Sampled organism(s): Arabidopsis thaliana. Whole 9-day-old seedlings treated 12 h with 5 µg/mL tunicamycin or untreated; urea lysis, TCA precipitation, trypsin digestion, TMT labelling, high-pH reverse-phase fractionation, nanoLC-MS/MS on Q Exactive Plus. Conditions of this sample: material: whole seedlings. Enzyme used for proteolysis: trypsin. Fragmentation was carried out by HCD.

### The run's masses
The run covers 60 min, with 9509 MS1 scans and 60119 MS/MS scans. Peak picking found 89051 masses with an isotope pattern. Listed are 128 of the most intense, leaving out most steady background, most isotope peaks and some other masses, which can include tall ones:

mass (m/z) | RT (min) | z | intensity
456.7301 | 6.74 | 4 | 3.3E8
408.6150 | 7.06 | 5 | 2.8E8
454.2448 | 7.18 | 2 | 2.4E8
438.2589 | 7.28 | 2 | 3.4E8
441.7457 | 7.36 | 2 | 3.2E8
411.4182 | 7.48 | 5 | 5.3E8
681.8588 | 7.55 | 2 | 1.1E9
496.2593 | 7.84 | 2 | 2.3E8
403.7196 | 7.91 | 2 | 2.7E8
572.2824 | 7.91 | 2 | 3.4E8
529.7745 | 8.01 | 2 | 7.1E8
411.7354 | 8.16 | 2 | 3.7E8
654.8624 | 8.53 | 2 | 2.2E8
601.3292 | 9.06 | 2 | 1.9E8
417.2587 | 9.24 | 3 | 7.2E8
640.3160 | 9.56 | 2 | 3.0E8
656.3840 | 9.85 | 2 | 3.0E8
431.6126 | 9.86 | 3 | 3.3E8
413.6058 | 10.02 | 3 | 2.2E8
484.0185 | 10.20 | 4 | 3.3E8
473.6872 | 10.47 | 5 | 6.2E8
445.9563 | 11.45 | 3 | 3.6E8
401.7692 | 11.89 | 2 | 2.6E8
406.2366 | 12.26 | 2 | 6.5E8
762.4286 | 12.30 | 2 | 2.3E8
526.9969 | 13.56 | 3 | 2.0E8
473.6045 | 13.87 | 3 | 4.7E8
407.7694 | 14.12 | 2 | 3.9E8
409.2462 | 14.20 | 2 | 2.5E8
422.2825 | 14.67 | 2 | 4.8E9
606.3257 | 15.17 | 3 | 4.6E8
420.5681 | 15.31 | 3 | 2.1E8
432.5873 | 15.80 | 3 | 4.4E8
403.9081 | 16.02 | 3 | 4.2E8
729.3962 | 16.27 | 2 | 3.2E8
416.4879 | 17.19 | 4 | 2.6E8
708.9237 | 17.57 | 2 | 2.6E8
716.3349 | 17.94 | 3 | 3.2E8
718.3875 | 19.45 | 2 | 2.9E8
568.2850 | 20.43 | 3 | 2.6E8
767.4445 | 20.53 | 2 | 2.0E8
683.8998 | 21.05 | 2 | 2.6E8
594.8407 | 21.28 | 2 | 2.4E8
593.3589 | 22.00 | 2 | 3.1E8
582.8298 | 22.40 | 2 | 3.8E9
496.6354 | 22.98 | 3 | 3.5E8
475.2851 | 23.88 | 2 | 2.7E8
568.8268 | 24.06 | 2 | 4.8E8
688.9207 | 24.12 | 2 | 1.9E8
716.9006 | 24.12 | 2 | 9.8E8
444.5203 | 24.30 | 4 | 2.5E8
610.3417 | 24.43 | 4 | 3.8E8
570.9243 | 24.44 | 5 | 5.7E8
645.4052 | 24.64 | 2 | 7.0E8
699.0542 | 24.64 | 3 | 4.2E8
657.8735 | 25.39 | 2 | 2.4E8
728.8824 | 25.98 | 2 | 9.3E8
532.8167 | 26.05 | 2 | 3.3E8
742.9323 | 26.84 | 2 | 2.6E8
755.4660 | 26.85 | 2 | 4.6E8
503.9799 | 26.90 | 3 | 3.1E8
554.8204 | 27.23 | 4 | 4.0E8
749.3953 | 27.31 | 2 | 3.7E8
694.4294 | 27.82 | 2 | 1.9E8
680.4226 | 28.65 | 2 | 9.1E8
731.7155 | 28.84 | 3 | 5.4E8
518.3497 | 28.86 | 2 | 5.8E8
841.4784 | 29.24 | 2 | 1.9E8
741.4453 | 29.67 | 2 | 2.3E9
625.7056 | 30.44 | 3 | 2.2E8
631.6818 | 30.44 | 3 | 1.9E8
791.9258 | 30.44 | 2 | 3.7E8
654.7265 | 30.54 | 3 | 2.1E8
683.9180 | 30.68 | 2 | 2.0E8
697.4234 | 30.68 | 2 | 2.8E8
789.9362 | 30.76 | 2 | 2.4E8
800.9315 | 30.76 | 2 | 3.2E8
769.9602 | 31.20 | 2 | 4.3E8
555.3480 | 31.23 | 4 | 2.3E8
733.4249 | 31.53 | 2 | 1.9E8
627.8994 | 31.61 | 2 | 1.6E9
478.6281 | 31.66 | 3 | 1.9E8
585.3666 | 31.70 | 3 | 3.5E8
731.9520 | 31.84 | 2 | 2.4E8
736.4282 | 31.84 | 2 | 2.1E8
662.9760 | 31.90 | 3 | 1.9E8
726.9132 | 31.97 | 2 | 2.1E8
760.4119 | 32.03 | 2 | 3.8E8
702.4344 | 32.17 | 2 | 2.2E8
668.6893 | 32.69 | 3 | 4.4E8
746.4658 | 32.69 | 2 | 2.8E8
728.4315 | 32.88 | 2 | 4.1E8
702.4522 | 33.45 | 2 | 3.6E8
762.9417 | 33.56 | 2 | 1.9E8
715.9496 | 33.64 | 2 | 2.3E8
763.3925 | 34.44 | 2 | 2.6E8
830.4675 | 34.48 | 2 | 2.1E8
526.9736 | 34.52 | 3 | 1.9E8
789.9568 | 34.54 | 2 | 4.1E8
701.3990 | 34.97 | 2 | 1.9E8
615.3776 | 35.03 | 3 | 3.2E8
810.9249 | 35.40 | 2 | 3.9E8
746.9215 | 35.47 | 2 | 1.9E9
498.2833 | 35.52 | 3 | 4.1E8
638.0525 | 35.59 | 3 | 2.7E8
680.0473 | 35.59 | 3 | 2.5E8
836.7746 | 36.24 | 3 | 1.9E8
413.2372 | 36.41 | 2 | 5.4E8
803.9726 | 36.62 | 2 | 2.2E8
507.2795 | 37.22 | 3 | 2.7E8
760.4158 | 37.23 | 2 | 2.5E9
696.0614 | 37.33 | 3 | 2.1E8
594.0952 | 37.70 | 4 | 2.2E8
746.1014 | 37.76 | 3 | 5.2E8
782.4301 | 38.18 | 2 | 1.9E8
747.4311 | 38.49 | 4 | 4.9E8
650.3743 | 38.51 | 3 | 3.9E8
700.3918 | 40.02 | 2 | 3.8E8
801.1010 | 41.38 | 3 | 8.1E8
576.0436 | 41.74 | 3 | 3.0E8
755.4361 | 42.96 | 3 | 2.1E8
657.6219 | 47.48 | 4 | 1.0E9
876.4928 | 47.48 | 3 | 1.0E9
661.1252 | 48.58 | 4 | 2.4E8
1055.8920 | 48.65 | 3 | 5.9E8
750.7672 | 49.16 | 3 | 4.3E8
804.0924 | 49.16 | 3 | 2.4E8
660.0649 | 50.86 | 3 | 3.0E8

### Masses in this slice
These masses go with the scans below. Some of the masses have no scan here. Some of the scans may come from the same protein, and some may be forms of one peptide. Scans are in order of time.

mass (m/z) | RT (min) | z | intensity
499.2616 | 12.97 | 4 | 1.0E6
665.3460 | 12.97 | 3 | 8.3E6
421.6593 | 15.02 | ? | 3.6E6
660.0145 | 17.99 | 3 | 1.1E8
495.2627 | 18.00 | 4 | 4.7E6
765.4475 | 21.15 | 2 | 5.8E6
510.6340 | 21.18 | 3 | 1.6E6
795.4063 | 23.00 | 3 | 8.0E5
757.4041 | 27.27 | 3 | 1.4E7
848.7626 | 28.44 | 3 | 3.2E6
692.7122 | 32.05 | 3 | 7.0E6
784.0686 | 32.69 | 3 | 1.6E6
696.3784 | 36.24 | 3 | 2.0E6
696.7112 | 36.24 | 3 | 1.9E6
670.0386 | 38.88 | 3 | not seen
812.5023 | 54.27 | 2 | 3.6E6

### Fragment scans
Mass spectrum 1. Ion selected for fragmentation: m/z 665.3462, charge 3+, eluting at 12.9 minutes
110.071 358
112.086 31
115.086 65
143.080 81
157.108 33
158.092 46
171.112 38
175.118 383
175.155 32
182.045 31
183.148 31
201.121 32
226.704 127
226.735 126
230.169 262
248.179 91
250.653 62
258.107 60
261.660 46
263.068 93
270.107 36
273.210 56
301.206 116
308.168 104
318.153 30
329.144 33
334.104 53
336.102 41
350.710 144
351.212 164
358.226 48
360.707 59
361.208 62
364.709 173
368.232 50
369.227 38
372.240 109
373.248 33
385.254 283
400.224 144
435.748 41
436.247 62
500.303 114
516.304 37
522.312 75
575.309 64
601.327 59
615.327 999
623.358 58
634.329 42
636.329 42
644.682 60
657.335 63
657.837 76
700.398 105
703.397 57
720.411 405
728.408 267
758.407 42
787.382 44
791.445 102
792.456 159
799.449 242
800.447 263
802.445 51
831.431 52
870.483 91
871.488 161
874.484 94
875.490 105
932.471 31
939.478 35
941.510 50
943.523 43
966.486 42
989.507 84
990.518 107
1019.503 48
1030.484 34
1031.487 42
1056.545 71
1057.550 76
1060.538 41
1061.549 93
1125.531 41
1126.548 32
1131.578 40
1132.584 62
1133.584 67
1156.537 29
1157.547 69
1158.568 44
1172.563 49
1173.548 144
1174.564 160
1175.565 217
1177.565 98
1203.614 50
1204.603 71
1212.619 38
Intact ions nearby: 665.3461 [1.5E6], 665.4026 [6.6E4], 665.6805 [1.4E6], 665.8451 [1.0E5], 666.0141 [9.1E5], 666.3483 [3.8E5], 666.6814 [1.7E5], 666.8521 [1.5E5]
Proposed peptide: [TMT6plex]-AAQDIAAADM[Oxidation]APTHPIR, 0.99
Source protein: 14-3-3-like protein G-BOX factor 14 lambda (GRF6, P48349)
Assignments: y1 175.118; y3 385.254; y4 522.312; y4++ 261.660; y5 623.358; y6 720.411; y6++ 360.707; y7 791.445; b1 301.206; b2 372.240; b3 500.303; b4 615.327; b5 728.408; b6 799.449; b7 870.483; b8 941.510; b9 1056.545; y1-H2O 157.108; y1-NH3 158.092; y3-NH3 368.232; y8-CH4SO 874.484; y9-CH4SO 989.507; y10-CH4SO 1060.538; y11-CH4SO 1131.578; y11-H2O 1177.565; a1 273.210; int AA-CO 115.086; int AA 143.080; int AAD 258.107; int DM[Oxidation] 263.068; int AAAD 329.144; int ADM[Oxidation] 334.104; immonium H 110.071; immonium R-NH3 112.086; intact tag 230.169; b2 isotope 373.248; y8-CH4SO isotope 875.490; b9 isotope 1057.550

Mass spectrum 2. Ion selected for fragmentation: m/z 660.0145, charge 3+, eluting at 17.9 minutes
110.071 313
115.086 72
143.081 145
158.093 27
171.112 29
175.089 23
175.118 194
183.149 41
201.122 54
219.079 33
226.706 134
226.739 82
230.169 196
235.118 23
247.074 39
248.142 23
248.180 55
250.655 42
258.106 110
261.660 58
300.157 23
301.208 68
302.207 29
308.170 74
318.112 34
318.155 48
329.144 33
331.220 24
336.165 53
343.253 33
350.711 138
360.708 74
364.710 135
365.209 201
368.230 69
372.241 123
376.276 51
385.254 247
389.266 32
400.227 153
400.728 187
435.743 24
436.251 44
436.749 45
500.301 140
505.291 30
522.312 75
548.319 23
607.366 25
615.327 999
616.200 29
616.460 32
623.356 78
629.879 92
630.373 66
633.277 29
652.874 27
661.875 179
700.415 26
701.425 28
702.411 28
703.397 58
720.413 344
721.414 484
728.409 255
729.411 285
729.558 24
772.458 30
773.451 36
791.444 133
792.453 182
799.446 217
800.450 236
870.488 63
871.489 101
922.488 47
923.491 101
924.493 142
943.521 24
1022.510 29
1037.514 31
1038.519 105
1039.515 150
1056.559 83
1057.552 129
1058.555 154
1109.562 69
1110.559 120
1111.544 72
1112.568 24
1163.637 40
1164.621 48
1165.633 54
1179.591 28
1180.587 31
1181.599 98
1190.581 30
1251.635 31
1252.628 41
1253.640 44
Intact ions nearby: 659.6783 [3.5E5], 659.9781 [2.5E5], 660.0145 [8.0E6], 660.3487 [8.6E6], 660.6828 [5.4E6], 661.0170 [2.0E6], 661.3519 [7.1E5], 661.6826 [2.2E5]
Against scan 1, the neutral mass is about 16.00 Da lighter. Recurring here: scan 1's y1, y3, y4, y4++, y5, y6, y6++ and y7.
Proposed peptide: [TMT6plex]-AAQDIAAADMAPTHPIR, 0.99
Source protein: 14-3-3-like protein G-BOX factor 14 lambda (GRF6, P48349)
Assignments: y1 175.118; y3 385.254; y4 522.312; y4++ 261.660; y5 623.356; y6 720.413; y6++ 360.708; y7 791.444; y8 922.488; y9 1037.514; y11 1179.591; b1 301.208; b2 372.241; b3 500.301; b4 615.327; b5 728.409; b6 799.446; b7 870.488; b9 1056.559; y1-NH3 158.093; y3-NH3 368.230; y4-NH3 505.291; b8-NH3 924.493; b9-NH3 1039.515; a5 700.415; int AA-CO 115.086; int AA 143.081; int DM-CO 219.079; int HP 235.118; int DM 247.074; int AAD 258.106; int DIA 300.157; int ADM 318.112; int PTH-H2O 318.155; int AAAD 329.144; int PTH 336.165; immonium H 110.071; intact tag 230.169; b1 isotope 302.207; y11 isotope 1180.587

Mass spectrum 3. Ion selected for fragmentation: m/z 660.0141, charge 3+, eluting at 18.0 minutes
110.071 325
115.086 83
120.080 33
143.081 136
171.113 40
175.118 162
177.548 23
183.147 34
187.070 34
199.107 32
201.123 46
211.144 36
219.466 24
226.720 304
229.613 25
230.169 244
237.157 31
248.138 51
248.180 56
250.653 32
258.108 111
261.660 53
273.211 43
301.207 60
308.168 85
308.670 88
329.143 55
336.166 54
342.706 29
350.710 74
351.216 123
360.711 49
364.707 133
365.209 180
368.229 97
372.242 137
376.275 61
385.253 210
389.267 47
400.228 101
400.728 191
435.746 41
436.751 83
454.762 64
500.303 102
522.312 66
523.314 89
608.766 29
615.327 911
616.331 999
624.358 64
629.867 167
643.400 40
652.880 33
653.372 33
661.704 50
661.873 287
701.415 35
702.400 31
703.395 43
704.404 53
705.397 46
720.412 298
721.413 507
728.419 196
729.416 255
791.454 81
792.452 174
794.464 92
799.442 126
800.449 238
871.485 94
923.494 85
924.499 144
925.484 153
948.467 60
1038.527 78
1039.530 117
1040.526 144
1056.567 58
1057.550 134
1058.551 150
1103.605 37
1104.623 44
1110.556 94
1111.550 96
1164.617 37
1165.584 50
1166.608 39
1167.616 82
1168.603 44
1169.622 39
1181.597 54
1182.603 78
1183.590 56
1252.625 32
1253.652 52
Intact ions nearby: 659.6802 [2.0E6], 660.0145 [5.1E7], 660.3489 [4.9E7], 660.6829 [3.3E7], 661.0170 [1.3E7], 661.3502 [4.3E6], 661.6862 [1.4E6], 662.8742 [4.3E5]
The same precursor as scan 2 and at about the same time. Recurring here: scan 2's b6, y1, y3, y4, y4++, y6, y6++ and y7.
Proposed peptide: [TMT6plex]-AAQDIAAADMAPTHPIR, 0.99
Source protein: 14-3-3-like protein G-BOX factor 14 lambda (GRF6, P48349)
Assignments: y1 175.118; y3 385.253; y4 522.312; y4++ 261.660; y6 720.412; y6++ 360.711; y7 791.454; b1 301.207; b2 372.242; b3 500.303; b4 615.327; b5 728.419; b6 799.442; y3-NH3 368.229; y6-H2O 702.400; y6-NH3 703.395; b8-NH3 924.499; b9-H2O 1038.527; b9-NH3 1039.530; a1 273.211; int AAD 258.108; int AAAD 329.143; int PTH 336.166; immonium H 110.071; intact tag 230.169; b9-NH3 isotope 1040.526

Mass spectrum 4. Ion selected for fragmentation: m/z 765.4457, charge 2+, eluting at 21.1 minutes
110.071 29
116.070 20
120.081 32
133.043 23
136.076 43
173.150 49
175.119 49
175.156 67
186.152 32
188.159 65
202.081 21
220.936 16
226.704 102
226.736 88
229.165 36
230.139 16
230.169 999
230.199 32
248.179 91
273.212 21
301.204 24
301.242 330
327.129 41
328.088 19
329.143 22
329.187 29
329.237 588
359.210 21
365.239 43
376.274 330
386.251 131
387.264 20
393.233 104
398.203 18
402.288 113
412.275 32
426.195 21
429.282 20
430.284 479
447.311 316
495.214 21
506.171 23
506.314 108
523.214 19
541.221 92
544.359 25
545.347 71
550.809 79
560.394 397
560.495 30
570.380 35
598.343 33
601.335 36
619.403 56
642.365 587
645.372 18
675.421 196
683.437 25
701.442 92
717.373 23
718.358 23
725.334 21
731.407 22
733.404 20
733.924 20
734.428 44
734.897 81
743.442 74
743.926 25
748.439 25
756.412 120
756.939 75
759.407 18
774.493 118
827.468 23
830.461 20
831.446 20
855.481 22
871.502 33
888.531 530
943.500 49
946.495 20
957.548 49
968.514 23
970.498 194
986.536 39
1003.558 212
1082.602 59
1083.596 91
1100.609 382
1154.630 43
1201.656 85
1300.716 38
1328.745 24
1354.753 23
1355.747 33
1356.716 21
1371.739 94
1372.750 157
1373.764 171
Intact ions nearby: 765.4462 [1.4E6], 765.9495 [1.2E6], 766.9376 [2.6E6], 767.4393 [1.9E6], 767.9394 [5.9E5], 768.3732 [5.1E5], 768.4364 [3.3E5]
Proposed peptide: [TMT6plex]-VTPN[Deamidated]NVDIAK[TMT6plex], 0.99
Source protein: Proteasome subunit alpha type-5-B (PAE2, Q42134) (or a close relative)
Assignments: y1 376.274; y2 447.311; y3 560.394; y4 675.421; y5 774.493; y6 888.531; y7 1003.558; y8 1100.609; y8++ 550.809; y9 1201.656; y9++ 601.335; b1 329.237; b2 430.284; b4 642.365; b5 756.412; b6 855.481; b7 970.498; b8 1083.596; b9 1154.630; y6-NH3 871.502; y7-NH3 986.536; y8-H2O 1082.602; b2-H2O 412.275; a1 301.242; a2 402.288; a6 827.468; p-NH3++ 756.939; int PN[Deamidated]N 327.129; int N[Deamidated]NV 329.143; int PN[Deamidated]NV 426.195; int PN[Deamidated]NVD 541.221; intact tag 230.169

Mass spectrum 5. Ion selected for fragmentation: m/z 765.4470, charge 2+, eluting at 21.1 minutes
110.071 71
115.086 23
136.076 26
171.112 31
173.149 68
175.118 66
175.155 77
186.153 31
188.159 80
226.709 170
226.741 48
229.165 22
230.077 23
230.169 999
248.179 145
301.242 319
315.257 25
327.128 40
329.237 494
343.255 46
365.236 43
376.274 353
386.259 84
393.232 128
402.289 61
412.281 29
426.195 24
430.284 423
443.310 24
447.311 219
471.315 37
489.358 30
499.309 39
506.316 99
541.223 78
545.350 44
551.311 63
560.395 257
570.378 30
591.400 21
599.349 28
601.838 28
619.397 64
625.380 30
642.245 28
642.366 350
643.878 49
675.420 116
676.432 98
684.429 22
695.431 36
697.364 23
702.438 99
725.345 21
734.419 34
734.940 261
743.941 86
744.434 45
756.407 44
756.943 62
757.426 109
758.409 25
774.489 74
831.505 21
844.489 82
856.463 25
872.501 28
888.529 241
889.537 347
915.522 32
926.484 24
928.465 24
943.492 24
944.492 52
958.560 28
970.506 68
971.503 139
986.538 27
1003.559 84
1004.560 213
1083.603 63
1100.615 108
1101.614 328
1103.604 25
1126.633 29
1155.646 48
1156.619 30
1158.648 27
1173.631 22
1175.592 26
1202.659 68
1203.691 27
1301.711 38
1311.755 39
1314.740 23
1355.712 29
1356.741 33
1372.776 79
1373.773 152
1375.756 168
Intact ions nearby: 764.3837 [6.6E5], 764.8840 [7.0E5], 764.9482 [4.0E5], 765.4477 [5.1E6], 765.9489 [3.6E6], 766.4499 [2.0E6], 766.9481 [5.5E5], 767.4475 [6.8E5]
The same precursor as scan 4 and at about the same time. Recurring here: scan 4's y1, y2, y3, y4, y5, y6, y7 and y8.
Proposed peptide: [TMT6plex]-VTPN[Deamidated]NVDIAK[TMT6plex], 0.98
Source protein: Proteasome subunit alpha type-5-B (PAE2, Q42134) (or a close relative)
Assignments: y1 376.274; y2 447.311; y3 560.395; y4 675.420; y5 774.489; y6 888.529; y7 1003.559; y8 1100.615; b1 329.237; b2 430.284; b4 642.366; b5 756.407; b7 970.506; y7-NH3 986.538; a1 301.242; a2 402.289; int PN[Deamidated]N 327.128; int PN[Deamidated]NV 426.195; int PN[Deamidated]NVD 541.223; intact tag 230.169; y4 isotope 676.432

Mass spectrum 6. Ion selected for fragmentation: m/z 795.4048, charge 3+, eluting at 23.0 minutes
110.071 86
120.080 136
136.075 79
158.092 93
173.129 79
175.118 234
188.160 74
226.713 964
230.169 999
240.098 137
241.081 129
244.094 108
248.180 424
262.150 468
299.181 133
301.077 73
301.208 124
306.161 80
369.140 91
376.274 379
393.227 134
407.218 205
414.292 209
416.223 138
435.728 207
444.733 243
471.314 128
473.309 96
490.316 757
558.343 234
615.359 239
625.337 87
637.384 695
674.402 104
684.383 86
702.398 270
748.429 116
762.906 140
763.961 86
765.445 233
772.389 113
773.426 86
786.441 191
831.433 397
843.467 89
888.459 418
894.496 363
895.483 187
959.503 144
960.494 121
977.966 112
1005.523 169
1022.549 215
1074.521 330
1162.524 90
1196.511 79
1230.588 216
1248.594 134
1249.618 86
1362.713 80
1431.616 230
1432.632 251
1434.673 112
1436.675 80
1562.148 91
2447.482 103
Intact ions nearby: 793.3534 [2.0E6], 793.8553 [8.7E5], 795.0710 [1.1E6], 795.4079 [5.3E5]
Proposed peptide: [TMT6plex]-AIGSGSEGADSSLQEQFNK[TMT6plex] isolated at M+1, 0.99
Source protein: Proteasome subunit alpha type-5-B (PAE2, Q42134) (or a close relative)
Assignments: y1 376.274; y2 490.316; y3 637.384; y4 765.445; y5 894.496; y6 1022.549; b1 301.208; b2 414.292; b3 471.314; b4 558.343; b5 615.359; b6 702.398; b7 831.433; b8 888.459; b9 959.503; b10 1074.521; b12 1248.594; y4-NH3 748.429; y6-NH3 1005.523; b6-H2O 684.383; b12-H2O 1230.588; a6 674.402; int GAD 244.094; immonium F 120.080; intact tag 230.169; b9 isotope 960.494; b12 isotope 1249.618

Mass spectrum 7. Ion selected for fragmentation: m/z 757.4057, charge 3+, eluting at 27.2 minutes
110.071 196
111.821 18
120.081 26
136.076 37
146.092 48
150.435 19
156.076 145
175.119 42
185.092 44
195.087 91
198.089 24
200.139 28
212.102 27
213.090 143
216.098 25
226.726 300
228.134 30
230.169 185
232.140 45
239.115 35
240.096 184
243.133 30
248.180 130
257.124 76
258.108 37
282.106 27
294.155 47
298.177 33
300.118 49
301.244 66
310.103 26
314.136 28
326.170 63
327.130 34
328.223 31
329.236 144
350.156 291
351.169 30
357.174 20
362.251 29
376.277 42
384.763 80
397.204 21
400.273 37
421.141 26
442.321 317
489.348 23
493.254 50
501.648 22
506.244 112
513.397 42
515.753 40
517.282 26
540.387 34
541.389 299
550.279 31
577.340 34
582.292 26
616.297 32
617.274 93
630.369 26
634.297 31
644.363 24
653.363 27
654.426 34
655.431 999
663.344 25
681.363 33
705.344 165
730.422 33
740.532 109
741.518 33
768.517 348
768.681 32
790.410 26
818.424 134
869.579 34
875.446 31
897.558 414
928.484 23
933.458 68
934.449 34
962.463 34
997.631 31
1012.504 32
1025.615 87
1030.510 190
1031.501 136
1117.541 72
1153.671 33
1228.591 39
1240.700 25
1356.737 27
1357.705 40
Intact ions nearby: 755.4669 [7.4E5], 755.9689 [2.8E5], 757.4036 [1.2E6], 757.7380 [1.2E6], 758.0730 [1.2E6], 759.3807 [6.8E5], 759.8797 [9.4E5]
Proposed peptide: [TMT6plex]-VLVNIEQQSPDIAQGVHGH, 0.99
Source protein: S-adenosylmethionine synthase 3 (METK3, Q9SJL8) (or a close relative)
Assignments: y1 156.076; y3 350.156; y5 506.244; y6 634.297; y7 705.344; y8 818.424; y9 933.458; y10 1030.510; y10++ 515.753; y11 1117.541; b1 329.236; b2 442.321; b3 541.389; b4 655.431; b5 768.517; b6 897.558; b7 1025.615; b8 1153.671; b9 1240.700; y2-H2O 195.087; y6-NH3 617.274; y10-H2O 1012.504; a1 301.244; a3 513.397; a7 997.631; int SP 185.092; int QS-H2O 198.089; int NI-CO 200.139; int PD 213.090; int QS 216.098; int NI 228.134; int EQ-H2O 240.096; int IE 243.133; int QQ 257.124; int EQ 258.108; int SPD-H2O 282.106; int GVH 294.155; int SPD 300.118; int PDI 326.170; int NIE 357.174; int PDIA 397.204; int PDIAQG 582.292; immonium H 110.071; intact tag 230.169; y9 isotope 934.449; y10 isotope 1031.501

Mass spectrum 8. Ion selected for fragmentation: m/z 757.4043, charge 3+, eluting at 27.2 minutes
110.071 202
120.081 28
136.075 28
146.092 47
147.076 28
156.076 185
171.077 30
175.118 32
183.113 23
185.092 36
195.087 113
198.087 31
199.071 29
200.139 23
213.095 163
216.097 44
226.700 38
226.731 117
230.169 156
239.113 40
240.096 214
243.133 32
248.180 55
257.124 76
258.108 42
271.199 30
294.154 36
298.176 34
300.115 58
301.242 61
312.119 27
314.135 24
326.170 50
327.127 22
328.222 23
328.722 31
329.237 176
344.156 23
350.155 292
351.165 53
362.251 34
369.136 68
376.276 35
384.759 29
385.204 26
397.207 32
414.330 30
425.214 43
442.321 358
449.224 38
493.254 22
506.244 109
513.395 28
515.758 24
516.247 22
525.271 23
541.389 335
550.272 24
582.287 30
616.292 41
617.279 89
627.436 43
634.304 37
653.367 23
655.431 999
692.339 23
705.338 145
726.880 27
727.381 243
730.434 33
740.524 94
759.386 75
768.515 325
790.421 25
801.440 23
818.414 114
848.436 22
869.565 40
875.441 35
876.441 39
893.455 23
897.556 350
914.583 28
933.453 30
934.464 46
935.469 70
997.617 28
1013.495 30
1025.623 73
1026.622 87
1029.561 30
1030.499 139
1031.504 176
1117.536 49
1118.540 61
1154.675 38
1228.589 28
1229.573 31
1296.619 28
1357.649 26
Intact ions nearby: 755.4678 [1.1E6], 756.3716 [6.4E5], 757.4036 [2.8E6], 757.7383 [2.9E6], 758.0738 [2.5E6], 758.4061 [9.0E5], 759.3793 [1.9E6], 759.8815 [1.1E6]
Same precursor as scan 7 and at about the same time. Shared peaks include scan 7's y5, y6, y7, y8, y9, y10, y10++ and y11.
Proposed peptide: [TMT6plex]-VLVNIEQQSPDIAQGVHGH, 0.99
Source protein: S-adenosylmethionine synthase 3 (METK3, Q9SJL8) (or a close relative)
Assignments: y1 156.076; y2 213.095; y3 350.155; y4 449.224; y5 506.244; y6 634.304; y7 705.338; y8 818.414; y9 933.453; y10 1030.499; y10++ 515.758; y11 1117.536; b1 329.237; b2 442.321; b3 541.389; b4 655.431; b5 768.515; b6 897.556; b7 1025.623; b17++ 1029.561; y2-H2O 195.087; y6-NH3 617.279; a1 301.242; a2 414.330; a3 513.395; a4 627.436; a5 740.524; a6 869.565; a7 997.617; int SP 185.092; int QS-H2O 198.087; int QS 216.097; int EQ-H2O 240.096; int IE 243.133; int QQ 257.124; int EQ 258.108; int GVH 294.154; int SPD 300.115; int PDI 326.170; int QQS 344.156; int PDIA 397.207; int PDIAQ 525.271; int PDIAQG 582.287; immonium H 110.071; intact tag 230.169; y3 isotope 351.165; b7 isotope 1026.622; y10 isotope 1031.504; y11 isotope 1118.540

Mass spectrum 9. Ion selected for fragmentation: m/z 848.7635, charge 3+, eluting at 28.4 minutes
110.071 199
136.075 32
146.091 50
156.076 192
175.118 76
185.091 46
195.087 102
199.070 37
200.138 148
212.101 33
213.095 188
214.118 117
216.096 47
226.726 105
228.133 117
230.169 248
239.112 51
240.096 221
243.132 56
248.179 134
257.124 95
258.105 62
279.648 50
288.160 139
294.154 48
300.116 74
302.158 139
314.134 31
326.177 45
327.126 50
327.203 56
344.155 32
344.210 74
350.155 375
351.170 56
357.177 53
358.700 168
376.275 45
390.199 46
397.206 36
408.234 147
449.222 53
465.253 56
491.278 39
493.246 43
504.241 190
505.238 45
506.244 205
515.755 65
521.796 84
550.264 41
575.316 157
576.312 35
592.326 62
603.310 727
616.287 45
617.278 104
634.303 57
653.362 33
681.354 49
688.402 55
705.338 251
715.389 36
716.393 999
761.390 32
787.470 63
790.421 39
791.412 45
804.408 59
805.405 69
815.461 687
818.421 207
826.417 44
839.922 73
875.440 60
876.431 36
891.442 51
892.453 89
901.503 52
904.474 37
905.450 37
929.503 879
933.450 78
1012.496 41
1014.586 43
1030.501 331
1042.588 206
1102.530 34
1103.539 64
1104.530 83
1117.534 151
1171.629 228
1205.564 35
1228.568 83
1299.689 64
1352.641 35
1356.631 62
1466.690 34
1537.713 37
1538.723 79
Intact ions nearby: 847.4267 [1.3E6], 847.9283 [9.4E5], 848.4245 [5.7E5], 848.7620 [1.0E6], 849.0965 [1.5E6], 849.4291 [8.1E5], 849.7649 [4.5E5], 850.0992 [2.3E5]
Against scan 7, this peptide measures about 274.07 Da heavier. Recurring here: scan 7's y5, y6, y7, y8, y9, y10, y10++ and y11. Shifted by that mass: that scan's b1 to 603.310 (b3 here), b2 to 716.393 (b4 here), b3 to 815.461 (b5 here), b4 to 929.503 (b6 here), b5 to 1042.588 (b7 here).
Proposed peptide: [TMT6plex]-C[Carbamidomethyl]NVLVNIEQQSPDIAQGVHGH, 0.99
Source protein: S-adenosylmethionine synthase 3 (METK3, Q9SJL8)
Assignments: y1 156.076; y2 213.095; y3 350.155; y4 449.222; y5 506.244; y6 634.303; y7 705.338; y8 818.421; y9 933.450; y10 1030.501; y10++ 515.755; y11 1117.534; b1 390.199; b2 504.241; b3 603.310; b4 716.393; b5 815.461; b6 929.503; b7 1042.588; b8 1171.629; b9 1299.689; y2-H2O 195.087; y6-NH3 617.278; y10-H2O 1012.496; y11-H2O++ 550.264; y12-NH3 1228.568; y13-NH3 1356.631; a3 575.316; a4 688.402; a5 787.470; a6 901.503; a7 1014.586; int SP 185.091; int NI-CO 200.138; int NV 214.118; int QS 216.096; int NI 228.133; int EQ-H2O 240.096; int IE 243.132; int QQ 257.124; int EQ 258.105; int GVH 294.154; int SPD 300.116; int NVL 327.203; int QQS 344.155; int GVHG 351.170; int NIE 357.177; int PDIA 397.206; immonium H 110.071; intact tag 230.169; b2 isotope 505.238; a3 isotope 576.312

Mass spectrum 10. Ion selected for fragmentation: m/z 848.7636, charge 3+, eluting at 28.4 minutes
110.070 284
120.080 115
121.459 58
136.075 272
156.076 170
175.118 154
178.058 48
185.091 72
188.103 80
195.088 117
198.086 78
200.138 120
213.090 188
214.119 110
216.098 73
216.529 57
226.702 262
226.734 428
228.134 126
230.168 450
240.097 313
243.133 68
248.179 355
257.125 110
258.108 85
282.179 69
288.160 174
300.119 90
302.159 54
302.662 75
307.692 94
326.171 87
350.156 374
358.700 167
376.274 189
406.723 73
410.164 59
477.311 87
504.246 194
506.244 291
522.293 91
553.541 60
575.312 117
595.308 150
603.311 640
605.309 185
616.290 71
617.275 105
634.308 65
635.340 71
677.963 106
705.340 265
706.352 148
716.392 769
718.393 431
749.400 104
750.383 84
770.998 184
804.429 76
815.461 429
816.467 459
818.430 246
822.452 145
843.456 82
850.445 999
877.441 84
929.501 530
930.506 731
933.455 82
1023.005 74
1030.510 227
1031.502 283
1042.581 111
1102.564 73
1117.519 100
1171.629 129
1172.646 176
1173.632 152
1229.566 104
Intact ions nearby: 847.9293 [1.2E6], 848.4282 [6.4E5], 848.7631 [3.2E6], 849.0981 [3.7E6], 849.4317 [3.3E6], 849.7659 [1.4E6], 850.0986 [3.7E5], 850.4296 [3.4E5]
The same precursor as scan 9 and at about the same time. The peaks in common include scan 9's y3, y5, y6, y7, y8, y9, y10 and y11.
Proposed peptide: [TMT6plex]-C[Carbamidomethyl]NVLVNIEQQSPDIAQGVHGH, 0.99
Source protein: S-adenosylmethionine synthase 3 (METK3, Q9SJL8)
Assignments: y1 156.076; y3 350.156; y5 506.244; y6 634.308; y7 705.340; y8 818.430; y9 933.455; y10 1030.510; y11 1117.519; b2 504.246; b3 603.311; b4 716.392; b5 815.461; b6 929.501; b7 1042.581; b8 1171.629; y2-H2O 195.088; y6-NH3 617.275; a3 575.312; int AQG 257.125; int SPD 300.119; int PDI 326.171; immonium H 110.070; intact tag 230.168; y7 isotope 706.352; y10 isotope 1031.502; b8 isotope 1172.646; b8 2nd isotope 1173.632

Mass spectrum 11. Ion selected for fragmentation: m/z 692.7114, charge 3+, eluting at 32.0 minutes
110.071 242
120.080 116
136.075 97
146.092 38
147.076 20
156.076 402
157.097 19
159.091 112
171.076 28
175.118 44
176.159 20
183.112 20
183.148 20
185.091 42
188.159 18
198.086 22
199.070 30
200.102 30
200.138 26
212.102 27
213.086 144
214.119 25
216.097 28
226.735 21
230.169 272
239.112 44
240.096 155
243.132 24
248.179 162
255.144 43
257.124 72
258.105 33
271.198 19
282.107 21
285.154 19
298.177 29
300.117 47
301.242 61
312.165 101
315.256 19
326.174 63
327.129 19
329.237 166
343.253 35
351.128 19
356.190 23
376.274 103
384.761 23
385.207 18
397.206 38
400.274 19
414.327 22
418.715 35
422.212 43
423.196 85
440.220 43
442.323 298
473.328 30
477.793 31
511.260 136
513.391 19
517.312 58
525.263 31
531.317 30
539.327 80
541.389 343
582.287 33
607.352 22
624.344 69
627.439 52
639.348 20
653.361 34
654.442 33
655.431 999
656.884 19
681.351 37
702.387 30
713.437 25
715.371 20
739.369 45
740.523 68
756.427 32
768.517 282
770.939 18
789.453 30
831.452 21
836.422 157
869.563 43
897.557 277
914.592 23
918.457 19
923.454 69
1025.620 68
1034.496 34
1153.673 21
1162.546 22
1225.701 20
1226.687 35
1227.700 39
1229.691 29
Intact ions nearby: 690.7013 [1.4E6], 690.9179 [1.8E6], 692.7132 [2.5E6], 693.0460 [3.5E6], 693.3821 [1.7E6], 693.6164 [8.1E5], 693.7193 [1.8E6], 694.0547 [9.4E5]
Relative to scan 8, the neutral mass is about 194.08 Da lighter. Shared peaks include scan 8's b1, b2, b3, b4, b5, b6, b7 and y1. Shifted by that mass: that scan's y4 to 255.144 (y2 here), y5 to 312.165 (y3 here), y6 to 440.220 (y4 here), y7 to 511.260 (y5 here), y8 to 624.344 (y6 here).
Proposed peptide: [TMT6plex]-VLVNIEQQSPDIAQGVH, 0.99
Source protein: S-adenosylmethionine synthase 3 (METK3, Q9SJL8) (or a close relative)
Assignments: y1 156.076; y2 255.144; y3 312.165; y4 440.220; y5 511.260; y6 624.344; y7 739.369; y8 836.422; y8++ 418.715; y9 923.454; b1 329.237; b2 442.323; b3 541.389; b4 655.431; b5 768.517; b6 897.557; b7 1025.620; b8 1153.673; y4-H2O 422.212; y4-NH3 423.196; y4-NH3++ 212.102; y11-NH3 1162.546; a1 301.242; a2 414.327; a3 513.391; a4 627.439; a5 740.523; a6 869.563; int GV 157.097; int SP 185.091; int QS-H2O 198.086; int AQ 200.102; int PD 213.086; int VN 214.119; int QS 216.097; int EQ-H2O 240.096; int IE 243.132; int QQ 257.124; int EQ 258.105; int SPD-H2O 282.107; int QGV 285.154; int SPD 300.117; int PDI 326.174; int AQGV 356.190; int PDIA 397.206; int PDIAQ 525.263; int PDIAQG 582.287; immonium H 110.071; intact tag 230.169

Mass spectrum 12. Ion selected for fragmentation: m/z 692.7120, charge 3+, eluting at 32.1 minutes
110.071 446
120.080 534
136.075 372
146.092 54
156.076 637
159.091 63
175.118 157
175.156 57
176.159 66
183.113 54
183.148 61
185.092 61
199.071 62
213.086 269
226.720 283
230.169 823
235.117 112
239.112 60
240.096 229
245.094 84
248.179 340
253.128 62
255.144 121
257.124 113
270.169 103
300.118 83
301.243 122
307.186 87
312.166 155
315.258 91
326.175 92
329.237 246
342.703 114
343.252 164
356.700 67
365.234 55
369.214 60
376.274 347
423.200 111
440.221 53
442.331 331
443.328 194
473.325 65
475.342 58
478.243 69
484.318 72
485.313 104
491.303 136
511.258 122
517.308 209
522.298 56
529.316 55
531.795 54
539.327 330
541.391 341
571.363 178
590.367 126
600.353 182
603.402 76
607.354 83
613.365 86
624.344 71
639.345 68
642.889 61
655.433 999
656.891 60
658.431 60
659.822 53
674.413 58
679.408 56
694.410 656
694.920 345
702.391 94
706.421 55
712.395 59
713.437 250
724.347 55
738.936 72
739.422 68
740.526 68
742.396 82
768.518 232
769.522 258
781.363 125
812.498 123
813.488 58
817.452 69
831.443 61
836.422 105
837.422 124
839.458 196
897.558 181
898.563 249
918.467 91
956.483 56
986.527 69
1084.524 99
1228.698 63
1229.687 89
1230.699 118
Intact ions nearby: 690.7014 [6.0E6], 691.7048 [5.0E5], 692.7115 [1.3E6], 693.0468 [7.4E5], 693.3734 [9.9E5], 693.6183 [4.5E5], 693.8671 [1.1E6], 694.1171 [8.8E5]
The same precursor as scan 11 and at about the same time. Shared peaks include scan 11's b6, y1, y2, y3, y4, y5, y6 and y8.
Proposed peptide: [TMT6plex]-VLVNIEQQSPDIAQGVH, 0.99
Source protein: S-adenosylmethionine synthase 3 (METK3, Q9SJL8) (or a close relative)
Assignments: y1 156.076; y2 255.144; y3 312.166; y4 440.221; y5 511.258; y6 624.344; y8 836.422; b1 329.237; b3 541.391; b4 655.433; b5 768.518; b6 897.558; y4-NH3 423.200; a1 301.243; a5 740.526; int AQG 257.124; int SPD 300.118; int PDI 326.175; immonium H 110.071; intact tag 230.169

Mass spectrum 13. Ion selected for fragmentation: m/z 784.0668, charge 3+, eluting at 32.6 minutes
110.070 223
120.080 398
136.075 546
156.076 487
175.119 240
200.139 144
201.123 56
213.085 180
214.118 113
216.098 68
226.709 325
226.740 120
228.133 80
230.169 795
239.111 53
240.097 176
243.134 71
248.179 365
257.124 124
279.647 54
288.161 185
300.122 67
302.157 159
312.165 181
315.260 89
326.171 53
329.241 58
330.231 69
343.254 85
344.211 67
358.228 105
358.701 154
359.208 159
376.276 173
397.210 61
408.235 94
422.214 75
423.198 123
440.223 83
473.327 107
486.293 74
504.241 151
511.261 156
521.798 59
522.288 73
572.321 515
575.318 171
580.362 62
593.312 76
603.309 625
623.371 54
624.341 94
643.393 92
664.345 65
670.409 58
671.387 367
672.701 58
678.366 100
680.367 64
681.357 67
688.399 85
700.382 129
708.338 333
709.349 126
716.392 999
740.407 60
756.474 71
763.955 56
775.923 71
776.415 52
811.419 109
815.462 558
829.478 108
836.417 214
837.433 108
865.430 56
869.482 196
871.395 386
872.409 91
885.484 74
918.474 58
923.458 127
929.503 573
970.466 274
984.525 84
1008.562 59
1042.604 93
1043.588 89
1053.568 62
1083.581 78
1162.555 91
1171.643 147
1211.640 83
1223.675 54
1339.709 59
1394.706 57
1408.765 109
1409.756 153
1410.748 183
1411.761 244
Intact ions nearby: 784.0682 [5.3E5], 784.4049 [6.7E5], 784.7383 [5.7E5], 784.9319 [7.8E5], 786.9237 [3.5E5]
Against scan 9, this peptide measures about 194.09 Da lighter. The peaks in common include that scan's b2, b3, b4, b5, b6 and y1. Shifted by that mass: scan 9's y6 to 440.223 (y4 here), y8 to 624.341 (y6 here), y10 to 836.417 (y8 here), y11 to 923.458 (y9 here).
Proposed peptide: [TMT6plex]-C[Carbamidomethyl]NVLVNIEQQSPDIAQGVH, 0.99
Source protein: S-adenosylmethionine synthase 3 (METK3, Q9SJL8)
Assignments: y1 156.076; y3 312.165; y4 440.223; y5 511.261; y6 624.341; y8 836.417; y9 923.458; b2 504.241; b3 603.309; b4 716.392; b5 815.462; b6 929.503; y4-H2O 422.214; y4-NH3 423.198; a3 575.318; a4 688.399; int AQG 257.124; int SPD 300.122; int PDI 326.171; int PDIA 397.210; immonium H 110.070; intact tag 230.169; y8 isotope 837.433

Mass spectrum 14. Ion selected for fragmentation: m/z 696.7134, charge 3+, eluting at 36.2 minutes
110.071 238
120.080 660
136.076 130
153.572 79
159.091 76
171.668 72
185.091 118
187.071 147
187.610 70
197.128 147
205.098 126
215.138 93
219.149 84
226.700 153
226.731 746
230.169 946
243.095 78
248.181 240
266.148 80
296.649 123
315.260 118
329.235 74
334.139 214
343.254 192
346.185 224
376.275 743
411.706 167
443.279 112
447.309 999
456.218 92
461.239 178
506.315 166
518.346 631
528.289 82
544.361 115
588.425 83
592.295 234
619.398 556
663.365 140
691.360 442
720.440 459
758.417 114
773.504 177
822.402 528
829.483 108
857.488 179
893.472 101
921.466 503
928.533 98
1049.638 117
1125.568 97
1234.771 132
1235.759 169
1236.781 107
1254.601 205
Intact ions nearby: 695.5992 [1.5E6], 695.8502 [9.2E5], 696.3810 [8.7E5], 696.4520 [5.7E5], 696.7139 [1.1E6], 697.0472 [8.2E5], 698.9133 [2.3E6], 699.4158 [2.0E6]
Proposed peptide: [TMT6plex]-TNM[Oxidation]VMVFGEITTAAK[TMT6plex] isolated at M+1, 0.99
Source protein: S-adenosylmethionine synthase 3 (METK3, Q9SJL8)
Assignments: y1 376.275; y2 447.309; y3 518.346; y4 619.398; y5 720.440; b3 592.295; b4 691.360; b5 822.402; b6 921.466; b8 1125.568; b9 1254.601; b3-CH4SO 528.289; a4 663.365; a6 893.472; int GE 187.071; int IT-H2O 197.128; int FG 205.098; int IT 215.138; int FGE 334.139; immonium F 120.080; intact tag 230.169

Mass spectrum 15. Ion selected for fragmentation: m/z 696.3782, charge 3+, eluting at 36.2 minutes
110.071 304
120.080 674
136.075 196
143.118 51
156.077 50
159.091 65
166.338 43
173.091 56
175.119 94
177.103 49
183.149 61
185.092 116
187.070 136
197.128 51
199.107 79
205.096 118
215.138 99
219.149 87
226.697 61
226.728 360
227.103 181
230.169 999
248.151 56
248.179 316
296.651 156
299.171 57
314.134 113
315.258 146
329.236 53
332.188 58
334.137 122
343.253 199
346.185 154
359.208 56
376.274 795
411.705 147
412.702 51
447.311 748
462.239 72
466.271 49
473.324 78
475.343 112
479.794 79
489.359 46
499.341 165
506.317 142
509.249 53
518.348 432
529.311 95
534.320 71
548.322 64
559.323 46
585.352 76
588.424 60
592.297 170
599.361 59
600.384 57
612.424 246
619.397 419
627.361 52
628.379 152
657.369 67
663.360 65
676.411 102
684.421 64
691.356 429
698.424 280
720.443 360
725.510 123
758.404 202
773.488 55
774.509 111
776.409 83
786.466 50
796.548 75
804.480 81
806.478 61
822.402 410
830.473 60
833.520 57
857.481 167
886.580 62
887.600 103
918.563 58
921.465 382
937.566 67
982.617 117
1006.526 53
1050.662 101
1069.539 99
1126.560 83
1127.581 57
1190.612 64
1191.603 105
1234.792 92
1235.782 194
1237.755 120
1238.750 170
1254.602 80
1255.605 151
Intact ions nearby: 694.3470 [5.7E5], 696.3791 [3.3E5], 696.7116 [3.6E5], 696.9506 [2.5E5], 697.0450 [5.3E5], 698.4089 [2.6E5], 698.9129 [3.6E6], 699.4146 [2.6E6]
Proposed peptide: [TMT6plex]-TNM[Oxidation]VMVFGEITTAAK[TMT6plex], 0.99
Source protein: S-adenosylmethionine synthase 3 (METK3, Q9SJL8)
Assignments: y1 376.274; y2 447.311; y3 518.348; y4 619.397; y5 720.443; y6 833.520; b3 592.297; b4 691.356; b5 822.402; b6 921.465; b9 1254.602; b4-CH4SO 627.361; b5-CH4SO 758.404; b6-CH4SO 857.481; b9-CH4SO 1190.612; a4 663.360; int FGE 334.137; immonium F 120.080; intact tag 230.169

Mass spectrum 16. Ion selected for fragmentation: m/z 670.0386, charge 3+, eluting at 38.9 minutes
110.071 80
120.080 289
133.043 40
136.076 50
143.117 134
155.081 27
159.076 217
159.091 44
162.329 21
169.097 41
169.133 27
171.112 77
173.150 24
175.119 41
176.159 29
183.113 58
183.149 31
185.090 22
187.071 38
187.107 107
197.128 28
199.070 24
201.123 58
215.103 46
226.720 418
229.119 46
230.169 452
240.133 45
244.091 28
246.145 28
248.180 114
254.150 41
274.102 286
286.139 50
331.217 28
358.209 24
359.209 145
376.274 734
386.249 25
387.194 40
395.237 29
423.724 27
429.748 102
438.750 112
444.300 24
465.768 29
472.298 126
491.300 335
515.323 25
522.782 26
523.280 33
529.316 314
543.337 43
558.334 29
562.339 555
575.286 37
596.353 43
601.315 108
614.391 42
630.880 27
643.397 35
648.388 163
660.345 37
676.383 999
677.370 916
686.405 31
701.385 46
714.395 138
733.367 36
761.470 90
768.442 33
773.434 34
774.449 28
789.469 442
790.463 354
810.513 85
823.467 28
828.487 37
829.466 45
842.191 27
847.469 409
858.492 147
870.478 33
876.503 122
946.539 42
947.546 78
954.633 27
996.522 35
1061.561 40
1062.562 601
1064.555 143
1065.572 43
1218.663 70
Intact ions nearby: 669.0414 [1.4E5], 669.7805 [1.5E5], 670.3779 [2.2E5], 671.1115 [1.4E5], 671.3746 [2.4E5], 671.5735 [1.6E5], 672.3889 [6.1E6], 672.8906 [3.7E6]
Proposed peptide: [TMT6plex]-EIGFISADVGLDADK[TMT6plex], 0.99
Source protein: S-adenosylmethionine synthase 3 (METK3, Q9SJL8)
Assignments: y1 376.274; y2 491.300; y3 562.339; y4 677.370; y5 790.463; y6 847.469; y7 946.539; y8 1061.561; b1 359.209; b2 472.298; b3 529.316; b4 676.383; b5 789.469; b6 876.503; b7 947.546; b8 1062.562; b10 1218.663; y4-NH3 660.345; y5-NH3 773.434; y6-H2O 829.466; y8-NH3++ 522.782; y10-H2O++ 601.315; b6-H2O 858.492; a1 331.217; a2 444.300; a4 648.388; a5 761.470; int IG-CO 143.117; int SA 159.076; int IG 171.112; int IS-H2O 183.113; int AD 187.071; int DV-CO 187.107; int IS 201.123; int DV 215.103; int LD 229.119; int SAD 274.102; int ADV 286.139; immonium F 120.080; intact tag 230.169; y8-NH3++ isotope 523.280; y5-NH3 isotope 774.449

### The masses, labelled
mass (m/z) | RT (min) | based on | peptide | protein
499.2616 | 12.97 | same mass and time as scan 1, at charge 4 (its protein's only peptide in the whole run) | [TMT6plex]-AAQDIAAADM[Oxidation]APTHPIR | GRF6 (rests on one peptide)
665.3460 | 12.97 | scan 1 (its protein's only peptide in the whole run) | [TMT6plex]-AAQDIAAADM[Oxidation]APTHPIR | GRF6 (rests on one peptide)
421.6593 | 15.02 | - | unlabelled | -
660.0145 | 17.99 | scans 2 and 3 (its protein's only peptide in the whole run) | [TMT6plex]-AAQDIAAADMAPTHPIR | GRF6 (rests on one peptide)
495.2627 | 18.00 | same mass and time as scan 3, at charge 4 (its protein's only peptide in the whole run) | [TMT6plex]-AAQDIAAADMAPTHPIR | GRF6 (rests on one peptide)
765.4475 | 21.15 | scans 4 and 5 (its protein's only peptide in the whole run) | [TMT6plex]-VTPN[Deamidated]NVDIAK[TMT6plex] | PAE2 (or a close relative) (rests on one peptide)
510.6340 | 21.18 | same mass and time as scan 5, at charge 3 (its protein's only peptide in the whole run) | [TMT6plex]-VTPN[Deamidated]NVDIAK[TMT6plex] | PAE2 (or a close relative) (rests on one peptide)
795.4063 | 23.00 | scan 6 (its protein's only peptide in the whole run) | [TMT6plex]-AIGSGSEGADSSLQEQFNK[TMT6plex] isolated at M+1 | PAE2 (or a close relative) (rests on one peptide)
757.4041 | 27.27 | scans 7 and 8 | [TMT6plex]-VLVNIEQQSPDIAQGVHGH | METK3 (or a close relative)
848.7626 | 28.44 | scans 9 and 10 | [TMT6plex]-C[Carbamidomethyl]NVLVNIEQQSPDIAQGVHGH | METK3
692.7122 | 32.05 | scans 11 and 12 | [TMT6plex]-VLVNIEQQSPDIAQGVH | METK3 (or a close relative)
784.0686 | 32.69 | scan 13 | [TMT6plex]-C[Carbamidomethyl]NVLVNIEQQSPDIAQGVH | METK3
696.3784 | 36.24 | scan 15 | [TMT6plex]-TNM[Oxidation]VMVFGEITTAAK[TMT6plex] | METK3
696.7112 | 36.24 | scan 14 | [TMT6plex]-TNM[Oxidation]VMVFGEITTAAK[TMT6plex] isolated at M+1 | METK3
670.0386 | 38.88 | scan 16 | [TMT6plex]-EIGFISADVGLDADK[TMT6plex] | METK3
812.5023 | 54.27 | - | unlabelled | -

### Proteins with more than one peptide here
- Scans 4, 5 and 6: 2 peptides of Proteasome subunit alpha type-5-B (PAE2, Q42134). These scans cover residues 167-185 and 208-217 of its 237 residues. Each could also come from a close relative.
- Scans 7, 8, 9, 10, 11, 12, 13, 14, 15 and 16: 6 peptides of S-adenosylmethionine synthase 3 (METK3, Q9SJL8). These scans cover residues 48-62 and 75-110 of its 390 residues. 2 of the peptides could also come from a close relative.